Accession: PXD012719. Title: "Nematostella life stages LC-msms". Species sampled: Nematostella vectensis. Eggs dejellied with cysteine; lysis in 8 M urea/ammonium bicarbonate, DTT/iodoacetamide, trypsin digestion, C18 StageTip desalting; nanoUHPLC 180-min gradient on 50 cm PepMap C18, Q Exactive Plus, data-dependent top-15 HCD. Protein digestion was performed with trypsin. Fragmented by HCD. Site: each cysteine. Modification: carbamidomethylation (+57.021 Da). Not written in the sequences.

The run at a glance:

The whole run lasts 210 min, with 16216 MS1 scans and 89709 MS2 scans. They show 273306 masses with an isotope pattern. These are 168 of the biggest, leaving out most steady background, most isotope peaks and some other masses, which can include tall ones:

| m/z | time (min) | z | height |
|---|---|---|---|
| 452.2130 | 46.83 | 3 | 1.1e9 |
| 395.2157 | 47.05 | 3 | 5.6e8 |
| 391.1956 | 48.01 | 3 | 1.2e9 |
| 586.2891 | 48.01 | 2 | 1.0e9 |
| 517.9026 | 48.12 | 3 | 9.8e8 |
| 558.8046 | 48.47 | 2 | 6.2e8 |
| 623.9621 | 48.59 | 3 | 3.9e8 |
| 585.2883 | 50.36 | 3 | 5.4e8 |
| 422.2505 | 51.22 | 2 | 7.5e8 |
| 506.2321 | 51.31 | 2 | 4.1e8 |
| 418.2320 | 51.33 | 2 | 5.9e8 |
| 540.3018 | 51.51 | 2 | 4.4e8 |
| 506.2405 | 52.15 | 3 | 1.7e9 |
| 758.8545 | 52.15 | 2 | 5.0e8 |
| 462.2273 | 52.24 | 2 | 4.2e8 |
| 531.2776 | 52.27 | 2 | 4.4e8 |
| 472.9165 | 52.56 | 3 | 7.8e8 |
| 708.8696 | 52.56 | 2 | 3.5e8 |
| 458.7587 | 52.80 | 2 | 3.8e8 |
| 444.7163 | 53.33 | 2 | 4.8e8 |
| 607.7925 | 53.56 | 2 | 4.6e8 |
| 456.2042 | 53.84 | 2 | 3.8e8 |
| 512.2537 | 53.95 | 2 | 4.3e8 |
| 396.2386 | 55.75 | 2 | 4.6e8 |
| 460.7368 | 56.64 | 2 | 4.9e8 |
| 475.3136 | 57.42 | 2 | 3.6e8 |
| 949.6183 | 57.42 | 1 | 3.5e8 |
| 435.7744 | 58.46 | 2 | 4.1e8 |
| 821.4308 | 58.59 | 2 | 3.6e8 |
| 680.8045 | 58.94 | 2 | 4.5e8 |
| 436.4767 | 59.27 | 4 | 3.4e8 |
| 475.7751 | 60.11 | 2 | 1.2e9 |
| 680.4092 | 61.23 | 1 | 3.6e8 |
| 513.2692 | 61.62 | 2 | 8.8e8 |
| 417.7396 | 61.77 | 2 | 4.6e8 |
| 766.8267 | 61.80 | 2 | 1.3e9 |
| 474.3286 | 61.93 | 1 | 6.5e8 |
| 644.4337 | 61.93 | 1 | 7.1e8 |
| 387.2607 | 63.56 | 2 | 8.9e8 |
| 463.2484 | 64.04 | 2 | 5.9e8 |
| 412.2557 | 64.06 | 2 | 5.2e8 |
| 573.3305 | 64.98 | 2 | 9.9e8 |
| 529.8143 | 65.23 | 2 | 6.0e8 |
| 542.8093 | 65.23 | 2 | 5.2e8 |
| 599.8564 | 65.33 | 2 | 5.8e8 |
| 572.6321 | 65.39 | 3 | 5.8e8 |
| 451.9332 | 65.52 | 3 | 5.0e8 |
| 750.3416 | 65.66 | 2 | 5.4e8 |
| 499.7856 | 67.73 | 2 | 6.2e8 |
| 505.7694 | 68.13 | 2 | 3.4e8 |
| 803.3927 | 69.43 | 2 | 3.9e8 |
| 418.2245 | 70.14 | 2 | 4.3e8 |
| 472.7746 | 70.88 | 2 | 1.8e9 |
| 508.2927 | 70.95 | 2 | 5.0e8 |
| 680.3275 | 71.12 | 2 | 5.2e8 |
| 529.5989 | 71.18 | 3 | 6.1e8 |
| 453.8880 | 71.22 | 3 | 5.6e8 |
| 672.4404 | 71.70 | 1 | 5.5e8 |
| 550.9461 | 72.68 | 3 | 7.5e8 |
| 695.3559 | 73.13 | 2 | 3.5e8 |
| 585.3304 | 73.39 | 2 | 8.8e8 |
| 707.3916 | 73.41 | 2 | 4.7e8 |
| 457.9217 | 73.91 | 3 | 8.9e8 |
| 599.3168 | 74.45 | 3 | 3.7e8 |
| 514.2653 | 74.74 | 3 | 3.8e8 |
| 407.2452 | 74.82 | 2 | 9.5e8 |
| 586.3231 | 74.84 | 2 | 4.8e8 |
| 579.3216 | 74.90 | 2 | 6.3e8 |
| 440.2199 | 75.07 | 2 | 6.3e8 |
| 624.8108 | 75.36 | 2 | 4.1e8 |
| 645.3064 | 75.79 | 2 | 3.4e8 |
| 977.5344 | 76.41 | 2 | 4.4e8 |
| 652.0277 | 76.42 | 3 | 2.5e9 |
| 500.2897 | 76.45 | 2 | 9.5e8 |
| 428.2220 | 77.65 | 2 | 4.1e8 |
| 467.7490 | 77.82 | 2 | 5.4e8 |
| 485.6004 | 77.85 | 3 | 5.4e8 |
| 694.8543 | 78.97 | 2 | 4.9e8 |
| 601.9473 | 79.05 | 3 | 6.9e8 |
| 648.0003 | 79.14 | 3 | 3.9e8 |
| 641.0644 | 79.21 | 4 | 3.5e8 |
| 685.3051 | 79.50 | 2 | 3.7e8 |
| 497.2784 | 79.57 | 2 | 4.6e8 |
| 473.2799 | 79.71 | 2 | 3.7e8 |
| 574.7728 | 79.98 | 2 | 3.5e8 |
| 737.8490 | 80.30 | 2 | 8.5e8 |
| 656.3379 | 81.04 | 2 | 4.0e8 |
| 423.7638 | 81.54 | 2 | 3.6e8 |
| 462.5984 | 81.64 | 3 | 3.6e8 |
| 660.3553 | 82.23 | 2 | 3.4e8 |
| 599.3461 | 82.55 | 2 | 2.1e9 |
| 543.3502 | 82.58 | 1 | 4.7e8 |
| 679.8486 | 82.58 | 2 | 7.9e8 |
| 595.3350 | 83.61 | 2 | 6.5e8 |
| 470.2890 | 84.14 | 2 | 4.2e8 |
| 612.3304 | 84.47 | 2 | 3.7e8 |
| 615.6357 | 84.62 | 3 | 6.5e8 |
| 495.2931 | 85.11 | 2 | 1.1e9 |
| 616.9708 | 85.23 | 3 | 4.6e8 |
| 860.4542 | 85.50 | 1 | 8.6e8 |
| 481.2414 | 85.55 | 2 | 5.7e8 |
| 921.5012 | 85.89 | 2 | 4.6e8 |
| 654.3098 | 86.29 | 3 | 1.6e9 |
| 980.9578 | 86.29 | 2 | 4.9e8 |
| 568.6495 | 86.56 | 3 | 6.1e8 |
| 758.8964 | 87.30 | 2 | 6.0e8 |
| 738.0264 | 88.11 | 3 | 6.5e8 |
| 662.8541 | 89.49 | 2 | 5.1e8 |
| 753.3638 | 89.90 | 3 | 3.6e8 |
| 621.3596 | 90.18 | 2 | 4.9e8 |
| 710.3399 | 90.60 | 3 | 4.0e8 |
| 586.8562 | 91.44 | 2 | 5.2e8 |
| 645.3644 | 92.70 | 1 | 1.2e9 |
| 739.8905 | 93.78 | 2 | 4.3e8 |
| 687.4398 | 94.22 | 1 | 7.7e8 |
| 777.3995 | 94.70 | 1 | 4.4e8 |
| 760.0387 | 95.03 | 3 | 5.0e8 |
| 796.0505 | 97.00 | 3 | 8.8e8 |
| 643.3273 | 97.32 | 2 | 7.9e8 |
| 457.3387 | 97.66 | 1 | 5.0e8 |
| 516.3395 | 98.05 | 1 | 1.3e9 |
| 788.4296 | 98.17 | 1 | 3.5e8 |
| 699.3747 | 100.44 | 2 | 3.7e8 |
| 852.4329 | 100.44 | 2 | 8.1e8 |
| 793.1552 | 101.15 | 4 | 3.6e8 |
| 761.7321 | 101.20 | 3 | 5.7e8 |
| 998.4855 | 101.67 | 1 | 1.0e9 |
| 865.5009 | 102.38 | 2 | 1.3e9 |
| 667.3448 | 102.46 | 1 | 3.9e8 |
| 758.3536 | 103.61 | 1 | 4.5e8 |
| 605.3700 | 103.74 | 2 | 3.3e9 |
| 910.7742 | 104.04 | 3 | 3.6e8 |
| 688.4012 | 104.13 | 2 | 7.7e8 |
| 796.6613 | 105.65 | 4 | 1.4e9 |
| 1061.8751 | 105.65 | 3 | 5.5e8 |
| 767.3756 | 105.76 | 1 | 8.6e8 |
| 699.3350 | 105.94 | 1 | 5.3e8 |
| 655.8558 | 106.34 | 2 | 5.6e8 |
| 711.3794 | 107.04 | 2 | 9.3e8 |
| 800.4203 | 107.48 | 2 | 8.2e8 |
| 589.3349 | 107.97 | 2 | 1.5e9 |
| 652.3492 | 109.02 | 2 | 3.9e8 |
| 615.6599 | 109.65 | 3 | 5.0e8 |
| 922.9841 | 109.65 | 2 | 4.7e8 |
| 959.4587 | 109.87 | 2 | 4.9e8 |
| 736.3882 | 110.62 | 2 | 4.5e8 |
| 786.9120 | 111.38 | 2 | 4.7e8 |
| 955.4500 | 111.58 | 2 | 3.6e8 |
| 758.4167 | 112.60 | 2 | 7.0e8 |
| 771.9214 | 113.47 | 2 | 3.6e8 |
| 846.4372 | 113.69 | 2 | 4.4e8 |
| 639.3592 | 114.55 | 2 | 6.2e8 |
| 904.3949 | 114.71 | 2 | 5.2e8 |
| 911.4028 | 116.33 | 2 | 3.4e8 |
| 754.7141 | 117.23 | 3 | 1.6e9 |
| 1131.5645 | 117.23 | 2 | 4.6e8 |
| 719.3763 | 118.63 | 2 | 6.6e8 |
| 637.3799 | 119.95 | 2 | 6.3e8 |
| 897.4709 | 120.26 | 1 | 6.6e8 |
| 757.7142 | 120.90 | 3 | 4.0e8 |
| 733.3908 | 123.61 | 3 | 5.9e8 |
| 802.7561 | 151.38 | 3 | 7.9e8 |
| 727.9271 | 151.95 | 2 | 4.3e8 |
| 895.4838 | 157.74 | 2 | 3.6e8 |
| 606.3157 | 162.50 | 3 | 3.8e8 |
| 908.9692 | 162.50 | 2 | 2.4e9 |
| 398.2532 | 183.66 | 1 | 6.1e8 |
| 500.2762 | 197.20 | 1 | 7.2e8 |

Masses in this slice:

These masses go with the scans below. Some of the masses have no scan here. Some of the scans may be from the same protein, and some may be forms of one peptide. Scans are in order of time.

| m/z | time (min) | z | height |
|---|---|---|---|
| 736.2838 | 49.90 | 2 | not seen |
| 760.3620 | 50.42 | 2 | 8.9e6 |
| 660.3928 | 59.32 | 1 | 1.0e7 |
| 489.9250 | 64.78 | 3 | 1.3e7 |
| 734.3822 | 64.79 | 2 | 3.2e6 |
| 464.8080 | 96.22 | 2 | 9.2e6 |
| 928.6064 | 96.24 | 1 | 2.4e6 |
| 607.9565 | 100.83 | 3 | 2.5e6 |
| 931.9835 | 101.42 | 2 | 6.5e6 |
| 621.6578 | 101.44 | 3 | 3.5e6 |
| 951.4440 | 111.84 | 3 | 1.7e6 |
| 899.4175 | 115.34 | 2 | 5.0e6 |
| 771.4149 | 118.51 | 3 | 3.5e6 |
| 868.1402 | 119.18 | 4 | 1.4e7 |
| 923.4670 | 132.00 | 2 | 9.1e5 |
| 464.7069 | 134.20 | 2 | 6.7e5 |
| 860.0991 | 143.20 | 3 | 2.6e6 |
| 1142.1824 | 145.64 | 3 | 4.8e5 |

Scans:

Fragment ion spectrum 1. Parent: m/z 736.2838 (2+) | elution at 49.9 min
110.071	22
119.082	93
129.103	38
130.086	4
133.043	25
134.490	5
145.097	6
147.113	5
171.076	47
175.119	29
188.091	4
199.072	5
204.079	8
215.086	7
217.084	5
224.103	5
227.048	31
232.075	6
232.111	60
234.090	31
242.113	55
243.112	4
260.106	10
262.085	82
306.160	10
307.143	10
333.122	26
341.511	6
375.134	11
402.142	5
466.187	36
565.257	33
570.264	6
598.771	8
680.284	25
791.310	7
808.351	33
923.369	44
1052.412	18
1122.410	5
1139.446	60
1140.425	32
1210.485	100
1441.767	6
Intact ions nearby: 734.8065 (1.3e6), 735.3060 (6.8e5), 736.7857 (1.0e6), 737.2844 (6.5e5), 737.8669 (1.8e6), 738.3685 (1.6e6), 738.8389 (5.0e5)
Matched peaks:
ion	m/z
y1	175.119
y2	306.160
y3	466.187
y4	565.257
y5	680.284
y7	923.369
y8	1052.412
y9	1139.446
y10	1210.485
b2	262.085
b3	333.122
y6-NH3	791.310
y9-NH3	1122.410
b4-H2O	402.142
a2	234.090
internal-CA-CO	204.079
internal-CA	232.075
internal-VC-CO	232.111
internal-VC	260.106
internal-DVC	375.134
C(cam) immonium	133.043
Top hit: TCASEDQDVCMR [99%]

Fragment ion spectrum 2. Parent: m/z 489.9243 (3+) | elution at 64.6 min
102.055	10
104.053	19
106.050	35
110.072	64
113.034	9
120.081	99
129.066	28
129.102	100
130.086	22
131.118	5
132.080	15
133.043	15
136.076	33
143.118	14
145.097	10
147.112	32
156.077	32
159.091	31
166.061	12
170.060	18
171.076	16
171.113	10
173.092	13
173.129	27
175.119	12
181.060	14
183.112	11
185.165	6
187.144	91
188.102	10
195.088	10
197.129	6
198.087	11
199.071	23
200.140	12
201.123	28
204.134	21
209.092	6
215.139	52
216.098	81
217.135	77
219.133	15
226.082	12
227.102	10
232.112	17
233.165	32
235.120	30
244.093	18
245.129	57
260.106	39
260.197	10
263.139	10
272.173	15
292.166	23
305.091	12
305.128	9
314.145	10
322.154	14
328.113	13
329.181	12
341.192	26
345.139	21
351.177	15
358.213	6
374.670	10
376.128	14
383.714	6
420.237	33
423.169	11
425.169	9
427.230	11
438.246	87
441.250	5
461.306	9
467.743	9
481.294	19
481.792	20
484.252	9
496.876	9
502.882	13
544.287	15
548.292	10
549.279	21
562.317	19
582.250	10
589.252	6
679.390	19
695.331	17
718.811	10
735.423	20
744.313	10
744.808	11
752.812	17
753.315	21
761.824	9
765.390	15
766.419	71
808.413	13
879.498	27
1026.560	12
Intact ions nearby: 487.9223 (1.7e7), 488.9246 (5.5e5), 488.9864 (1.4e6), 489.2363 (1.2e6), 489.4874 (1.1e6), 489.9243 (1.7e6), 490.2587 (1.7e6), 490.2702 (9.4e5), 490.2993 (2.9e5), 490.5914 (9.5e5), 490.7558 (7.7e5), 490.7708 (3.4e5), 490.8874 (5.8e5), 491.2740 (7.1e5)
Matched peaks:
ion	m/z
y1	147.112
y2	204.134
y3	341.192
y4	438.246
y6	679.390
y7	766.419
y7²⁺	383.714
y8	879.498
y9	1026.560
y10²⁺	562.317
b2	216.098
b3	345.139
y1-H2O	129.102
y1-NH3	130.086
y4-H2O	420.237
y5-NH3	549.279
b2-H2O	198.087
b2-NH3	199.071
b3-NH3	328.113
b4-NH3	425.169
a2	188.102
precursor-NH3³⁺	484.252
internal-SLQ	329.181
internal-PFI	358.213
E immonium	102.055
H immonium	110.072
F immonium	120.081
Top hit: TNEPFISLQPHGK [99%]

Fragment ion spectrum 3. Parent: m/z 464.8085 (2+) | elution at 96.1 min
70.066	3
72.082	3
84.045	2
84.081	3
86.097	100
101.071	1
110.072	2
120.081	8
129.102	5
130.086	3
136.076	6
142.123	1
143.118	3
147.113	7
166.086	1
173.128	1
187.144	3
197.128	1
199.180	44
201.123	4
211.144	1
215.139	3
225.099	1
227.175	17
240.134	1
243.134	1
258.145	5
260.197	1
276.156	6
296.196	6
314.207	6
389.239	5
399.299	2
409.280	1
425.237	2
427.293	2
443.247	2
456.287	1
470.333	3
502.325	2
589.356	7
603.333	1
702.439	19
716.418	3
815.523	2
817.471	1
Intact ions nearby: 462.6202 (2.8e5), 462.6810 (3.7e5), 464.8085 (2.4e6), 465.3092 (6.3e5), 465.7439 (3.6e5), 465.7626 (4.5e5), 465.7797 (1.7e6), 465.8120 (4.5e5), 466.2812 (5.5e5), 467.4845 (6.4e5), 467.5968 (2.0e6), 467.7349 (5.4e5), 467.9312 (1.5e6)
Matched peaks:
ion	m/z
y1	147.113
y2	276.156
y3	389.239
y4	502.325
y5	589.356
y6	702.439
y7	815.523
b2	227.175
b4	427.293
y1-H2O	129.102
y1-NH3	130.086
y2-H2O	258.145
b4-H2O	409.280
a2	199.180
a4	399.299
internal-LS-CO	173.128
internal-LS	201.123
internal-IE-CO	215.139
internal-IE	243.134
internal-LLS-H2O	296.196
internal-LLS	314.207
internal-SIIE	443.247
E-H2O immonium	84.045
K-NH3 immonium	84.081
L/I immonium	86.097
Top hit: LLLSIIEK [85%]; or LLLSLIEK [5%]; or LLISIIEK [5%]
Mass alone cannot separate the I and L versions.

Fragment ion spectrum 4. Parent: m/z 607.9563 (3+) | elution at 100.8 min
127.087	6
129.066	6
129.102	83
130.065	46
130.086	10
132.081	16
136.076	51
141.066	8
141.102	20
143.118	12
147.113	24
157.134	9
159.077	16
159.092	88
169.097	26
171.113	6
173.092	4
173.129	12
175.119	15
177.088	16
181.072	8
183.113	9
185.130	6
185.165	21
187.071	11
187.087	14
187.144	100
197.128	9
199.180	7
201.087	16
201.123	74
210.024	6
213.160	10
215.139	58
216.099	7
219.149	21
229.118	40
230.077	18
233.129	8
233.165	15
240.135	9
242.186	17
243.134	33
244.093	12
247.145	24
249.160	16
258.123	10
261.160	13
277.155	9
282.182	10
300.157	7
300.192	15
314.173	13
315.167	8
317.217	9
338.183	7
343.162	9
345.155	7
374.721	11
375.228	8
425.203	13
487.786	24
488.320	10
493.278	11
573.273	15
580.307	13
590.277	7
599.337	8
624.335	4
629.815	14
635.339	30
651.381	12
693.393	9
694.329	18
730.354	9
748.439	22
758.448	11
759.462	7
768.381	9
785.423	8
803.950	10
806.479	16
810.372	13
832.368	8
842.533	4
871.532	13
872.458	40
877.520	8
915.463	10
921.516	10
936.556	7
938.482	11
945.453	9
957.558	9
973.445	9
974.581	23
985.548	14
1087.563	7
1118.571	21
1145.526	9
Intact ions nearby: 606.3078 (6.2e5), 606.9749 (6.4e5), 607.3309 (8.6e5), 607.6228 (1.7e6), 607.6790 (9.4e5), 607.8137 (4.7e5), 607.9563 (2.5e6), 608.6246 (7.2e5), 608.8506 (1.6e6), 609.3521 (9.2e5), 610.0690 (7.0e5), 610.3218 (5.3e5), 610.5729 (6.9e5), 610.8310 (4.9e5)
Matched peaks:
ion	m/z
y2	177.088
b2²⁺	129.102
b7	832.368
b8	945.453
b10	1145.526
b10²⁺	573.273
b11²⁺	629.815
b12²⁺	694.329
y2-H2O	159.077
y3-H2O	345.155
b3-NH3²⁺	171.113
W immonium	159.092
Top hit: KKTEDDDLAELEAWAS picked at isotope +1 [80%]

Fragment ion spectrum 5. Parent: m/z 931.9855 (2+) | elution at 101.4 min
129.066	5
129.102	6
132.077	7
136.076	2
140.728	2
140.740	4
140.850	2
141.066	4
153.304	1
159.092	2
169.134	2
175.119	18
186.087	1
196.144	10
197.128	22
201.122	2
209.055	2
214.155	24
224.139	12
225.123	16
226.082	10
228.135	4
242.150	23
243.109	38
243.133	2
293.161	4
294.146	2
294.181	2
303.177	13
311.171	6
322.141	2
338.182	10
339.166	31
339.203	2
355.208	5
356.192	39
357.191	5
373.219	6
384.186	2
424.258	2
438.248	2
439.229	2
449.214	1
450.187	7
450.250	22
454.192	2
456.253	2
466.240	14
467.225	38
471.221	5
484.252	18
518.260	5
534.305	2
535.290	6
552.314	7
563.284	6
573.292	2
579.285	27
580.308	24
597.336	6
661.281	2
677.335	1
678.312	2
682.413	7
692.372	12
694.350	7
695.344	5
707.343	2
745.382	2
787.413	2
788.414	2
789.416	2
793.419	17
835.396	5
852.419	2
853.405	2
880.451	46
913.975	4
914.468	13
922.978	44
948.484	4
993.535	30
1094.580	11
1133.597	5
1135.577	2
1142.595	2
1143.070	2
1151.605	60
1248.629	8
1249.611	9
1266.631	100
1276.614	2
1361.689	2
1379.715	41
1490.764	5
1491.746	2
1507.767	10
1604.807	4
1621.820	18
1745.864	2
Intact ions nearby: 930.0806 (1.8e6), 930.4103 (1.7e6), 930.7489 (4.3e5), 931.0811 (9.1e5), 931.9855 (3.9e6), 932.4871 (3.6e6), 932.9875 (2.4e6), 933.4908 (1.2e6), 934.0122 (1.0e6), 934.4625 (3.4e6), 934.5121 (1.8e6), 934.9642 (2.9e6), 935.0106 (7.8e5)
Matched peaks:
ion	m/z
y1	175.119
y2	303.177
y3	450.250
y4	579.285
y5	692.372
y6	793.419
y7	880.451
y8	993.535
y9	1094.580
y10	1151.605
y11	1266.631
y12	1379.715
y13	1507.767
y14	1621.820
b2	242.150
b3	356.192
b4	484.252
b5	597.336
y10-H2O	1133.597
y11-H2O	1248.629
y11-NH3	1249.611
y13-H2O²⁺	745.382
b2-H2O	224.139
b2-NH3	225.123
b3-H2O	338.182
b3-NH3	339.166
b4-H2O	466.240
b4-NH3	467.225
b5-NH3	580.308
b6-H2O	694.350
b8-H2O	852.419
b8-NH3	853.405
a2	214.155
a4	456.253
precursor-H2O²⁺	922.978
internal-LS	201.122
internal-LN	228.135
internal-NQ	243.109
internal-IE	243.133
internal-NQID	471.221
internal-IEFQ	518.260
Top hit: QLNQIDGTLSTIEFQR [99%]

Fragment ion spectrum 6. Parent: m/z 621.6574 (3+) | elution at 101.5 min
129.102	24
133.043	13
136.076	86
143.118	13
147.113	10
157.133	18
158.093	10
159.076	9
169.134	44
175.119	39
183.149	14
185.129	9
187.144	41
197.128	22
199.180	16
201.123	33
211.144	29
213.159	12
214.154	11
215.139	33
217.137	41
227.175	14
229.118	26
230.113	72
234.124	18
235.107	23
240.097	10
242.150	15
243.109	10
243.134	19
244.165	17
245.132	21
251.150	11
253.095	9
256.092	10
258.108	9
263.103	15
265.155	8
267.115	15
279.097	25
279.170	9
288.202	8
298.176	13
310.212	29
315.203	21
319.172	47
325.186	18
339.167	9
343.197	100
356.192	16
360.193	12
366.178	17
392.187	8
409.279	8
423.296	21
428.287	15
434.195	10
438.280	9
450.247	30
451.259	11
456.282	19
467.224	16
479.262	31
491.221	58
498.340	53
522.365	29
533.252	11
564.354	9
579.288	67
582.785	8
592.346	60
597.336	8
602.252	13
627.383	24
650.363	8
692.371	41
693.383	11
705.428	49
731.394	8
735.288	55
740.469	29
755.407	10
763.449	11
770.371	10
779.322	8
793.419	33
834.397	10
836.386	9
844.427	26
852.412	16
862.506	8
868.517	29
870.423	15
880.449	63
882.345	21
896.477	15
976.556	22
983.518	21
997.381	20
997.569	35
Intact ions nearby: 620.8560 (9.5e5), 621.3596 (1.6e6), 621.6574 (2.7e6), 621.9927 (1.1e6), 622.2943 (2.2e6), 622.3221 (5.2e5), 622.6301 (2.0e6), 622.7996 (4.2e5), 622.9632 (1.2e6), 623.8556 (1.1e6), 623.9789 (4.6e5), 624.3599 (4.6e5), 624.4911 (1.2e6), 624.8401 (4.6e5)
Same neutral mass as scan 5, at another charge and at about the same time. The peaks in common include that scan's b3, b5, y1, y3, y4, y5, y6 and y7.
Matched peaks:
ion	m/z
y1	175.119
y3	450.247
y4	579.288
y5	692.371
y6	793.419
y7	880.449
b2	242.150
b3	356.192
b5	597.336
b8	870.423
b9	983.518
y1-NH3	158.093
b3-NH3	339.167
b4-NH3	467.224
b8-H2O	852.412
a2	214.154
Top hit: QLNQIDGTLSTIEFQR [99%]

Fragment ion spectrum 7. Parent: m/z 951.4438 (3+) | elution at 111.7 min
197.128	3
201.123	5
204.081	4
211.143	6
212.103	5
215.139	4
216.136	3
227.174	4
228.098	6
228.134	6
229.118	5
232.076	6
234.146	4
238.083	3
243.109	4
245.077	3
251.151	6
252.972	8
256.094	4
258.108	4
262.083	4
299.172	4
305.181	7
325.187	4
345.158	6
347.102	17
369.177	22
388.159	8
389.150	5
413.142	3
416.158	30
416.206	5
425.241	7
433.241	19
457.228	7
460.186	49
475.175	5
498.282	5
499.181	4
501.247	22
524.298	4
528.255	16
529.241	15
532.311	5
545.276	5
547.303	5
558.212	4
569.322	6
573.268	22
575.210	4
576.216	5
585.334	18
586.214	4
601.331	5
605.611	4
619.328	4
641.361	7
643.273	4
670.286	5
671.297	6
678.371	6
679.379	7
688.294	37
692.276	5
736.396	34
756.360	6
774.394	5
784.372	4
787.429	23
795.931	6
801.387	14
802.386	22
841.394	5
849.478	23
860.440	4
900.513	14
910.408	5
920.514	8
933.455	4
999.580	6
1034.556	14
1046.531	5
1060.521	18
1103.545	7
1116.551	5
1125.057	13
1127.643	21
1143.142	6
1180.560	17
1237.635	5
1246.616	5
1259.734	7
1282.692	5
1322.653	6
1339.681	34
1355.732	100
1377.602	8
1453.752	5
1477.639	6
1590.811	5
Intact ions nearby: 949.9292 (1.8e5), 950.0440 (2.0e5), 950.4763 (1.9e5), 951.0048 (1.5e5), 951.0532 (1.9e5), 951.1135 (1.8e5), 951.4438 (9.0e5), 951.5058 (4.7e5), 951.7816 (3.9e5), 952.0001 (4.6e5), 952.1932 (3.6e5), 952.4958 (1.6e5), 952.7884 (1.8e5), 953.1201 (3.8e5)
Matched peaks:
ion	m/z
y2	234.146
y3	305.181
y4	433.241
y5	532.311
y6	679.379
y7	736.396
y8	849.478
y8²⁺	425.241
y9	920.514
y10	1034.556
y12	1282.692
y13	1339.681
y19²⁺	1060.521
y20²⁺	1125.057
b5	475.175
y2-H2O	216.136
y13-NH3	1322.653
y20-NH3²⁺	1116.551
y21-NH3²⁺	1180.560
b3-H2O	228.098
b6-NH3	586.214
internal-NAL	299.172
Top hit: ASSDNQETNWEHIGTFNALGFVQASK picked at isotope +1 [60%]; or ASSDNQ[+0.9840]ETNWEHIGTFNALGFVQASK [25%]; or ASSDN[+0.9840]QETNWEHIGTFNALGFVQASK [10%]
Either deamidation, or the instrument picked a heavier isotope.

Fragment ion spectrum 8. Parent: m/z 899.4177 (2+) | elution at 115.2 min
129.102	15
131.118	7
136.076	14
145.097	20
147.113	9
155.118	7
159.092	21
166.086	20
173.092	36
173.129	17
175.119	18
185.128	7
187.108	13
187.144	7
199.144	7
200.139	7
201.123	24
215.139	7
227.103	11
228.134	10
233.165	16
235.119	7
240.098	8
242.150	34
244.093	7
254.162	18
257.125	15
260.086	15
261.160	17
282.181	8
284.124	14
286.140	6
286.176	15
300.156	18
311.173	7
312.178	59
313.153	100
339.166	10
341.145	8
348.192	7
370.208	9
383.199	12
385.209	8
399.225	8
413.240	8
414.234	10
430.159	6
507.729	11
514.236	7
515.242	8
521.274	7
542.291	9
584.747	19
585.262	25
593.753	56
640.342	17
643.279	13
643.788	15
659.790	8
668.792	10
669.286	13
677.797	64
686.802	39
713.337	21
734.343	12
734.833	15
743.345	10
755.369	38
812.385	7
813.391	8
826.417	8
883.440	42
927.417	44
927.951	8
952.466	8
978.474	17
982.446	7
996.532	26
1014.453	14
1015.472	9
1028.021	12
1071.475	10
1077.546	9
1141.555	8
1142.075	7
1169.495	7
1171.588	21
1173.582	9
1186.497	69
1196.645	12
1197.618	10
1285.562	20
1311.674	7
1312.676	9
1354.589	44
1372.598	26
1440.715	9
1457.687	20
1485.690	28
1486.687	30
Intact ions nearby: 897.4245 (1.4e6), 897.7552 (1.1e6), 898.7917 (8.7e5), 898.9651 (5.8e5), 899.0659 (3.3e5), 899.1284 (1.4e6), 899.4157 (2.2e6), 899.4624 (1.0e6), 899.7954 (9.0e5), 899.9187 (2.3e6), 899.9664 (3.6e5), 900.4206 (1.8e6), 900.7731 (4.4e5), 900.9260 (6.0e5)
Matched peaks:
ion	m/z
y1	166.086
y2	313.153
b2	254.162
b3	383.199
b6	640.342
b7	755.369
b8	812.385
b9	927.417
b10	1014.453
b10²⁺	507.729
b11	1071.475
b12	1186.497
b12²⁺	593.753
b13	1285.562
b13²⁺	643.279
b14	1372.598
b14²⁺	686.802
b15	1485.690
b15²⁺	743.345
b12-H2O²⁺	584.747
b14-H2O	1354.589
b14-H2O²⁺	677.797
b15-H2O²⁺	734.343
b15-NH3²⁺	734.833
a15	1457.687
internal-SL-CO	173.129
internal-VS	187.108
internal-SL	201.123
internal-PE	227.103
internal-LF-CO	233.165
internal-GDS	260.086
internal-LF	261.160
internal-PEG	284.124
internal-LDG	286.140
internal-SLF	348.192
b15 iso1	1486.687
Top hit: RPEGSLDGDSGDVSLFF [99%]

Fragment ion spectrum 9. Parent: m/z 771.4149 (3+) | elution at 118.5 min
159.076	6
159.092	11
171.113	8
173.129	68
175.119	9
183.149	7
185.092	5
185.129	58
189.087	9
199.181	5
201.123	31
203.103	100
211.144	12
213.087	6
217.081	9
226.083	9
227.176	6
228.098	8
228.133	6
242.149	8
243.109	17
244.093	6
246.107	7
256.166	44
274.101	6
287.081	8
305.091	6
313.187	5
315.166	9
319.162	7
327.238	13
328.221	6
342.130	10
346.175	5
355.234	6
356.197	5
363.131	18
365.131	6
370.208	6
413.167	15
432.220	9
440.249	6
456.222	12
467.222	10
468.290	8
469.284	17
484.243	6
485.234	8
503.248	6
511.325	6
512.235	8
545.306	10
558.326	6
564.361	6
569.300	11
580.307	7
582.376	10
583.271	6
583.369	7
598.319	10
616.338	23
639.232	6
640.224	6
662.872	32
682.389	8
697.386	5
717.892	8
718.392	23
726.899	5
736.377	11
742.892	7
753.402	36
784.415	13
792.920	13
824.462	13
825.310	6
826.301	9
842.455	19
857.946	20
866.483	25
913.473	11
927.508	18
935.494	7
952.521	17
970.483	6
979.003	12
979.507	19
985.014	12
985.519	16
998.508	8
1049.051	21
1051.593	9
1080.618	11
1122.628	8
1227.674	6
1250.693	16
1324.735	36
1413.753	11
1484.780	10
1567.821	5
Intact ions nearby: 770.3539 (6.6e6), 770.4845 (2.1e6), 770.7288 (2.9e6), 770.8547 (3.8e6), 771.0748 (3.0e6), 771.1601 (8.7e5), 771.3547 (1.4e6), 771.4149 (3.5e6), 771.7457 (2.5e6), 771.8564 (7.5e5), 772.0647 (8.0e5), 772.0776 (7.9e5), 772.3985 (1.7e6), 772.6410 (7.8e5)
Matched peaks:
ion	m/z
y1	175.119
y3	432.220
y4	545.306
y5	616.338
y6	753.402
y7	866.483
y9	1080.618
y10	1227.674
y11	1324.735
y11²⁺	662.872
y12²⁺	726.899
y13	1567.821
y13²⁺	784.415
y14²⁺	857.946
y16²⁺	979.003
b2	185.129
b3	256.166
b4	355.234
y6-NH3	736.377
y12-H2O²⁺	717.892
y12-NH3²⁺	718.392
y15-NH3²⁺	913.473
y16-NH3²⁺	970.483
b6-NH3	580.307
a4	327.238
internal-AAV	242.149
internal-AIQ	313.187
internal-TIL	328.221
internal-PFT	346.175
y16²⁺ iso1	979.507
Top hit: LAAVNQFDQPFTILHAIQER picked at isotope +1 [98%]

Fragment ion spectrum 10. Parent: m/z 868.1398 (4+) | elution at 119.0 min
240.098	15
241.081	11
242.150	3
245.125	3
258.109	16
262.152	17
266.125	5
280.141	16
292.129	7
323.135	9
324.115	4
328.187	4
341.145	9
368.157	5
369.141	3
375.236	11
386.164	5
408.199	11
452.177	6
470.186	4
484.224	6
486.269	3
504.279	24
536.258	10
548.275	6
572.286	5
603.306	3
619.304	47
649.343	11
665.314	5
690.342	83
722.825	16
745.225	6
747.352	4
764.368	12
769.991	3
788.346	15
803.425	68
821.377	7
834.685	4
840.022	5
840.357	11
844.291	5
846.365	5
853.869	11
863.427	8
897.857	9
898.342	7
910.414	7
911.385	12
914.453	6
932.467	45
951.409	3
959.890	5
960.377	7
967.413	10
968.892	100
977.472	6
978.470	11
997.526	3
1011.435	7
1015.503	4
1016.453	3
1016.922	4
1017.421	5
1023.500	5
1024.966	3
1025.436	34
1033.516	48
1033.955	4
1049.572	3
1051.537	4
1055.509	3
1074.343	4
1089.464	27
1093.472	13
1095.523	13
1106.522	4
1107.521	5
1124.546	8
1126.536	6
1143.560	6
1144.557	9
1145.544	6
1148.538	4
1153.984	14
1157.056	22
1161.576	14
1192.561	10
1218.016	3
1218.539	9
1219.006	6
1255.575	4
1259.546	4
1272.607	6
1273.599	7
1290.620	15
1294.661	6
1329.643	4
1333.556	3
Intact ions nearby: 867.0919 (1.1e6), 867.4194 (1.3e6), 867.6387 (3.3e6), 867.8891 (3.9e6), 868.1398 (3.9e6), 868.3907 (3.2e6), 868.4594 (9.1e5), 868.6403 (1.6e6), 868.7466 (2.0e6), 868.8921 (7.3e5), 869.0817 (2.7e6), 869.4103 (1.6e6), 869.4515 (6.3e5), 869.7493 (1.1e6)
Matched peaks:
ion	m/z
y2	262.152
y3	375.236
y4	504.279
y5	619.304
y6	690.342
y7	803.425
y8	932.467
y9	1033.516
y10	1161.576
y11	1290.620
b3	280.141
b4	408.199
b5	536.258
b6	649.343
b7	764.368
b9	978.470
b11	1192.561
b12²⁺	665.314
b13²⁺	722.825
b14²⁺	788.346
b15²⁺	853.869
b16²⁺	911.385
b17²⁺	968.892
b18²⁺	1025.436
b19²⁺	1089.464
b20²⁺	1153.984
b21²⁺	1218.016
y2-NH3	245.125
y4-H2O	486.269
y8-H2O	914.453
y9-H2O	1015.503
y10-H2O	1143.560
y10-NH3	1144.557
y10-H2O²⁺	572.286
y11-H2O	1272.607
y11-NH3	1273.599
b17-H2O²⁺	959.890
b17-NH3²⁺	960.377
b18-NH3²⁺	1016.922
b22-H2O²⁺	1259.546
internal-QE-H2O	240.098
internal-QL	242.150
internal-QE	258.109
internal-HQ	266.125
internal-LDV	328.187
internal-QEQ-H2O	368.157
internal-QEQ	386.164
b18-NH3²⁺ iso1	1017.421
Top hit: AAHQQLDVDDVHDMMDDIQEQTELADEISR picked at isotope +2 [99%]

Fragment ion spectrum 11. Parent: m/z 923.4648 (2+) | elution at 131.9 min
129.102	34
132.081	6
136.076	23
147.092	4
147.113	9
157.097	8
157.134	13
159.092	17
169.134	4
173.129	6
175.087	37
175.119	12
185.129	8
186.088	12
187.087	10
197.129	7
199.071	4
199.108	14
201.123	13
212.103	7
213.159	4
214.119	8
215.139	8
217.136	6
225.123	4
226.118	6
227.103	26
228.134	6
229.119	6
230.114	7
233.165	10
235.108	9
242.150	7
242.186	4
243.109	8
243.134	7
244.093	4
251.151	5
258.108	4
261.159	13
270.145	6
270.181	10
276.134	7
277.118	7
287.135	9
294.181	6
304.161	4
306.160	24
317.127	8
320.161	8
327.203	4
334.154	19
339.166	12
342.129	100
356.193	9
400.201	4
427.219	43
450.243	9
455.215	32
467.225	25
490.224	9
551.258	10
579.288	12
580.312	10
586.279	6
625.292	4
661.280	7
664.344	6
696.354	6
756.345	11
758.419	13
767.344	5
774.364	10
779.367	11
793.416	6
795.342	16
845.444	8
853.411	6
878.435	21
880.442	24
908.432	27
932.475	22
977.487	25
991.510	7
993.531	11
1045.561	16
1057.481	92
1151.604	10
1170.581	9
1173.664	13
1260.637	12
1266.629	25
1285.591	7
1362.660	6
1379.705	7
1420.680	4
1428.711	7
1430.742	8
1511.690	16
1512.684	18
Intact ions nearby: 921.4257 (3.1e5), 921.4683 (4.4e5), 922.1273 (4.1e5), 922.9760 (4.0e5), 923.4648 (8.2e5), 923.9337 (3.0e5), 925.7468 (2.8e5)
Compared with scan 6, this peptide measures about 17.04 Da lighter. Shared peaks include that scan's y1, y3, y4, y6 and y7. Moved by the same mass: scan 6's b3 to 339.166, b5 to 580.312.
Matched peaks:
ion	m/z
y1	175.119
y3	450.243
y4	579.288
y6	793.416
y7	880.442
y8	993.531
y10	1151.604
y11	1266.629
y12	1379.705
b2	225.123
b3	339.166
b4	467.225
b5	580.312
b8	853.411
a2	197.129
Top hit: [-17.0265]-QLNQIDGTLSTIEFQR [90%]

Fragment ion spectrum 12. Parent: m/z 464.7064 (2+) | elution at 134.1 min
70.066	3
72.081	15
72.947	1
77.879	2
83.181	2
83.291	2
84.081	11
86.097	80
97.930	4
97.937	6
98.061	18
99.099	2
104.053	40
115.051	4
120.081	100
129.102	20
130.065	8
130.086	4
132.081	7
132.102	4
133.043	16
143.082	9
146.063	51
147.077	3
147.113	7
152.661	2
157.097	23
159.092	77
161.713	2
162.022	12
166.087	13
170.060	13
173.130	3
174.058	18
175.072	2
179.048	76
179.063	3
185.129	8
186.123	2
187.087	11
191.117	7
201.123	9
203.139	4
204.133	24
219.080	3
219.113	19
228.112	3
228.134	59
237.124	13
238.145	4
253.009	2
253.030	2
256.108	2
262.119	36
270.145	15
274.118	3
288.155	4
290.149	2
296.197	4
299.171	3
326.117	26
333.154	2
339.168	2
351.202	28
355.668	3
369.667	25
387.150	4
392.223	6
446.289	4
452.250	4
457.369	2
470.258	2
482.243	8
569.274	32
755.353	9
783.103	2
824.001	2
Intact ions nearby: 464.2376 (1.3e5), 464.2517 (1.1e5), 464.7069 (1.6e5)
Matched peaks:
ion	m/z
y1	147.113
y2	204.133
y3	351.202
y4	482.243
y5	569.274
y6	755.353
b1	174.058
y1-H2O	129.102
y1-NH3	130.086
y2-H2O	186.123
y6-NH3²⁺	369.667
a1	146.063
K-NH3 immonium	84.081
M immonium	104.053
F immonium	120.081
W immonium	159.092
Top hit: [+42.0106]-MWSMFGK [99%]

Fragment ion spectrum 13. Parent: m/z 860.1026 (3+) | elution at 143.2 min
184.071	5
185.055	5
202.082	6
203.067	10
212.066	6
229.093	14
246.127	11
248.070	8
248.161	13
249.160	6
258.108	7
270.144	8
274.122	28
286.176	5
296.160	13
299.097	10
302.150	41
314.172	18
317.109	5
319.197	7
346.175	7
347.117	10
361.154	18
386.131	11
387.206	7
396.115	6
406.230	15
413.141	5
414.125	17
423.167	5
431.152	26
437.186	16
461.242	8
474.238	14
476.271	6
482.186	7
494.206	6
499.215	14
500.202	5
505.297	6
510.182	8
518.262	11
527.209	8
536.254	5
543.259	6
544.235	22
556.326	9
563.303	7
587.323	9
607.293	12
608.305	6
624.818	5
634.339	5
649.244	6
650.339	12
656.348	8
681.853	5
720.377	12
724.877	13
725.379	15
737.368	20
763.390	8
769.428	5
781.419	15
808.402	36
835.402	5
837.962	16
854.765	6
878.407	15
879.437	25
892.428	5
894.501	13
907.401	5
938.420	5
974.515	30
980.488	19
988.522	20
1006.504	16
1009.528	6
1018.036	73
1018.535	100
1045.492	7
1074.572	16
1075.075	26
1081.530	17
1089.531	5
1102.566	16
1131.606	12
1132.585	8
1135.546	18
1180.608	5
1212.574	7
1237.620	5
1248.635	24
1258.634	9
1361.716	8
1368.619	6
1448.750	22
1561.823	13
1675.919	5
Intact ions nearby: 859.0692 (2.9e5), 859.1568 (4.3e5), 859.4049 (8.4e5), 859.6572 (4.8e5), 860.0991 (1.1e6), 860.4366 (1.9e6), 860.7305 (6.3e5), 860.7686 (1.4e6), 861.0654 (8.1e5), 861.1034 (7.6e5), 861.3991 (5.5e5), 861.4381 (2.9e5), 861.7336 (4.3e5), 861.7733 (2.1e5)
Matched peaks:
ion	m/z
y2	248.161
y3	319.197
y4	406.230
y5	505.297
y6	634.339
y7	763.390
y8	878.407
y9	1006.504
y10	1135.546
y11	1248.635
y11²⁺	624.818
y12	1361.716
y13	1448.750
y13²⁺	724.877
y14	1561.823
y14²⁺	781.419
y15²⁺	837.962
y16²⁺	894.501
y17²⁺	974.515
y18²⁺	1018.036
y19²⁺	1074.572
y20²⁺	1131.606
b2	203.067
b3	317.109
b4	431.152
b5	544.235
y18-NH3²⁺	1009.528
b2-H2O	185.055
b3-H2O	299.097
b4-H2O	413.141
b4-NH3	414.125
b5-NH3	527.209
internal-LSC	361.154
internal-CLL	387.206
internal-LSCL	474.238
y13²⁺ iso1	725.379
y18²⁺ iso1	1018.535
y19²⁺ iso1	1075.075
Top hit: DSNNLSCLLLSIIEKDEEVSATK [99%]

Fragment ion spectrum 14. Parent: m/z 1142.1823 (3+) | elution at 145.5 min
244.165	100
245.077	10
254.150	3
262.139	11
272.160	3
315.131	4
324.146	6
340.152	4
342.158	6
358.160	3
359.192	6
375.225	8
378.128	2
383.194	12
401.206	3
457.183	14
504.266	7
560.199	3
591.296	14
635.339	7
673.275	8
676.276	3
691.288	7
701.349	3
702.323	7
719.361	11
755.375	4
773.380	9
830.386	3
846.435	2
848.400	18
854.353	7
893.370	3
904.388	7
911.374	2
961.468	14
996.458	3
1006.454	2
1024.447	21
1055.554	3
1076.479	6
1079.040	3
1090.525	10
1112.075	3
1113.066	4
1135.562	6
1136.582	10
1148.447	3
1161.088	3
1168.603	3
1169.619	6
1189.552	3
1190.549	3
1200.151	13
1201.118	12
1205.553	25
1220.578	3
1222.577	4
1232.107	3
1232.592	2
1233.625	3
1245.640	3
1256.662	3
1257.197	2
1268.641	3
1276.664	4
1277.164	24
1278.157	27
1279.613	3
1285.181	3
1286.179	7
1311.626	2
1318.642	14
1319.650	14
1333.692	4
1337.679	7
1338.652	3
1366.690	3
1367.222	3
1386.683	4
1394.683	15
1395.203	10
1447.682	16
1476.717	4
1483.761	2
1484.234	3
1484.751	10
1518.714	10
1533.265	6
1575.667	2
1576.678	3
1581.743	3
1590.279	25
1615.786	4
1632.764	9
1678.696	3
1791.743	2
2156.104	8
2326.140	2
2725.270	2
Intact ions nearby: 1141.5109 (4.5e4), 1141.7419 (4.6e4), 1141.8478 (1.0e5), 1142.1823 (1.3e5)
Matched peaks:
ion	m/z
y2	262.139
y3	375.225
y4	504.266
y5	591.296
y6	719.361
y7	848.400
y8	961.468
y9	1090.525
y10	1205.553
y11	1318.642
y12	1447.682
y13	1518.714
y14	1632.764
b3	272.160
b4	401.206
b8	773.380
b11	1076.479
b12	1189.552
y6-H2O	701.349
y6-NH3	702.323
y7-H2O	830.386
b3-H2O	254.150
b4-H2O	383.194
b8-H2O	755.375
a3	244.165
internal-DE	245.077
internal-NAE	315.131
internal-IDE-H2O	340.152
internal-IDE	358.160
b12 iso1	1190.549
y11 iso1	1319.650
Top hit: AISEPAGFGMDIDEDELNAELDELEQSEIDK picked at isotope +2 [98%]

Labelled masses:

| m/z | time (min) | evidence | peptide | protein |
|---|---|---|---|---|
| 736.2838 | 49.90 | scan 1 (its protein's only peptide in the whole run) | TCASEDQDVCMR | Uncharacterized protein (A7STM0) (rests on one peptide) |
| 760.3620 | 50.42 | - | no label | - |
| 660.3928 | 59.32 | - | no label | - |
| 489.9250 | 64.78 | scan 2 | TNEPFISLQPHGK | Laminin G domain-containing protein (A7SHM6) |
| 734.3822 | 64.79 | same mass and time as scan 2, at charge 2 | TNEPFISLQPHGK | Laminin G domain-containing protein (A7SHM6) |
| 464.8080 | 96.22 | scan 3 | LLLSIIEK | NudC domain-containing protein 1 (A7SHY3) |
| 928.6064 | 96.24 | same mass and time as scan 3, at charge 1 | LLLSIIEK | NudC domain-containing protein 1 (A7SHY3) |
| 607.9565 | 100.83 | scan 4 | KKTEDDDLAELEAWAS picked at isotope +1 (uncertain) | Charged multivesicular body protein 4b (A7RMK0), if the peptide is right |
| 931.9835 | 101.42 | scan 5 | QLNQIDGTLSTIEFQR | Charged multivesicular body protein 4b (A7RMK0) |
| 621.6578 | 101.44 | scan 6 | QLNQIDGTLSTIEFQR | Charged multivesicular body protein 4b (A7RMK0) |
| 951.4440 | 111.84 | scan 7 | ASSDNQETNWEHIGTFNALGFVQASK picked at isotope +1 (uncertain) | NudC domain-containing protein 1 (A7SHY3) |
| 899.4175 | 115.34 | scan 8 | RPEGSLDGDSGDVSLFF | Laminin G domain-containing protein (A7SHM6) |
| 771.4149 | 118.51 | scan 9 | LAAVNQFDQPFTILHAIQER picked at isotope +1 | NudC domain-containing protein 1 (A7SHY3) |
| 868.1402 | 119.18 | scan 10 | AAHQQLDVDDVHDMMDDIQEQTELADEISR picked at isotope +2 | Charged multivesicular body protein 4b (A7RMK0) |
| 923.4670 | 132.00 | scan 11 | [-17.0265]-QLNQIDGTLSTIEFQR | Charged multivesicular body protein 4b (A7RMK0) |
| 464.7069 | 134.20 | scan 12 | [+42.0106]-MWSMFGK | Charged multivesicular body protein 4b (A7RMK0) |
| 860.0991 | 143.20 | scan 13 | DSNNLSCLLLSIIEKDEEVSATK | NudC domain-containing protein 1 (A7SHY3) |
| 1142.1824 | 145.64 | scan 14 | AISEPAGFGMDIDEDELNAELDELEQSEIDK picked at isotope +2 | Charged multivesicular body protein 4b (A7RMK0) |

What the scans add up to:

- Scans 2 and 8: 2 peptides of Laminin G domain-containing protein (NEMVEDRAFT_v1g245332, A7SHM6). These scans cover residues 40-56 and 293-305 of its 316 residues.
- Scans 3, 7, 9 and 13: 4 peptides of NudC domain-containing protein 1 (NEMVEDRAFT_v1g235501, A7SHY3). These scans cover residues 153-195 and 471-496 of its 572 residues.
- Scans 5, 6, 10, 11, 12 and 14: 4 peptides of Charged multivesicular body protein 4b (NEMVEDRAFT_v1g239385, A7RMK0). These scans cover residues 1-7, 71-86 and 111-171 of its 215 residues. Scan 4 may belong here too.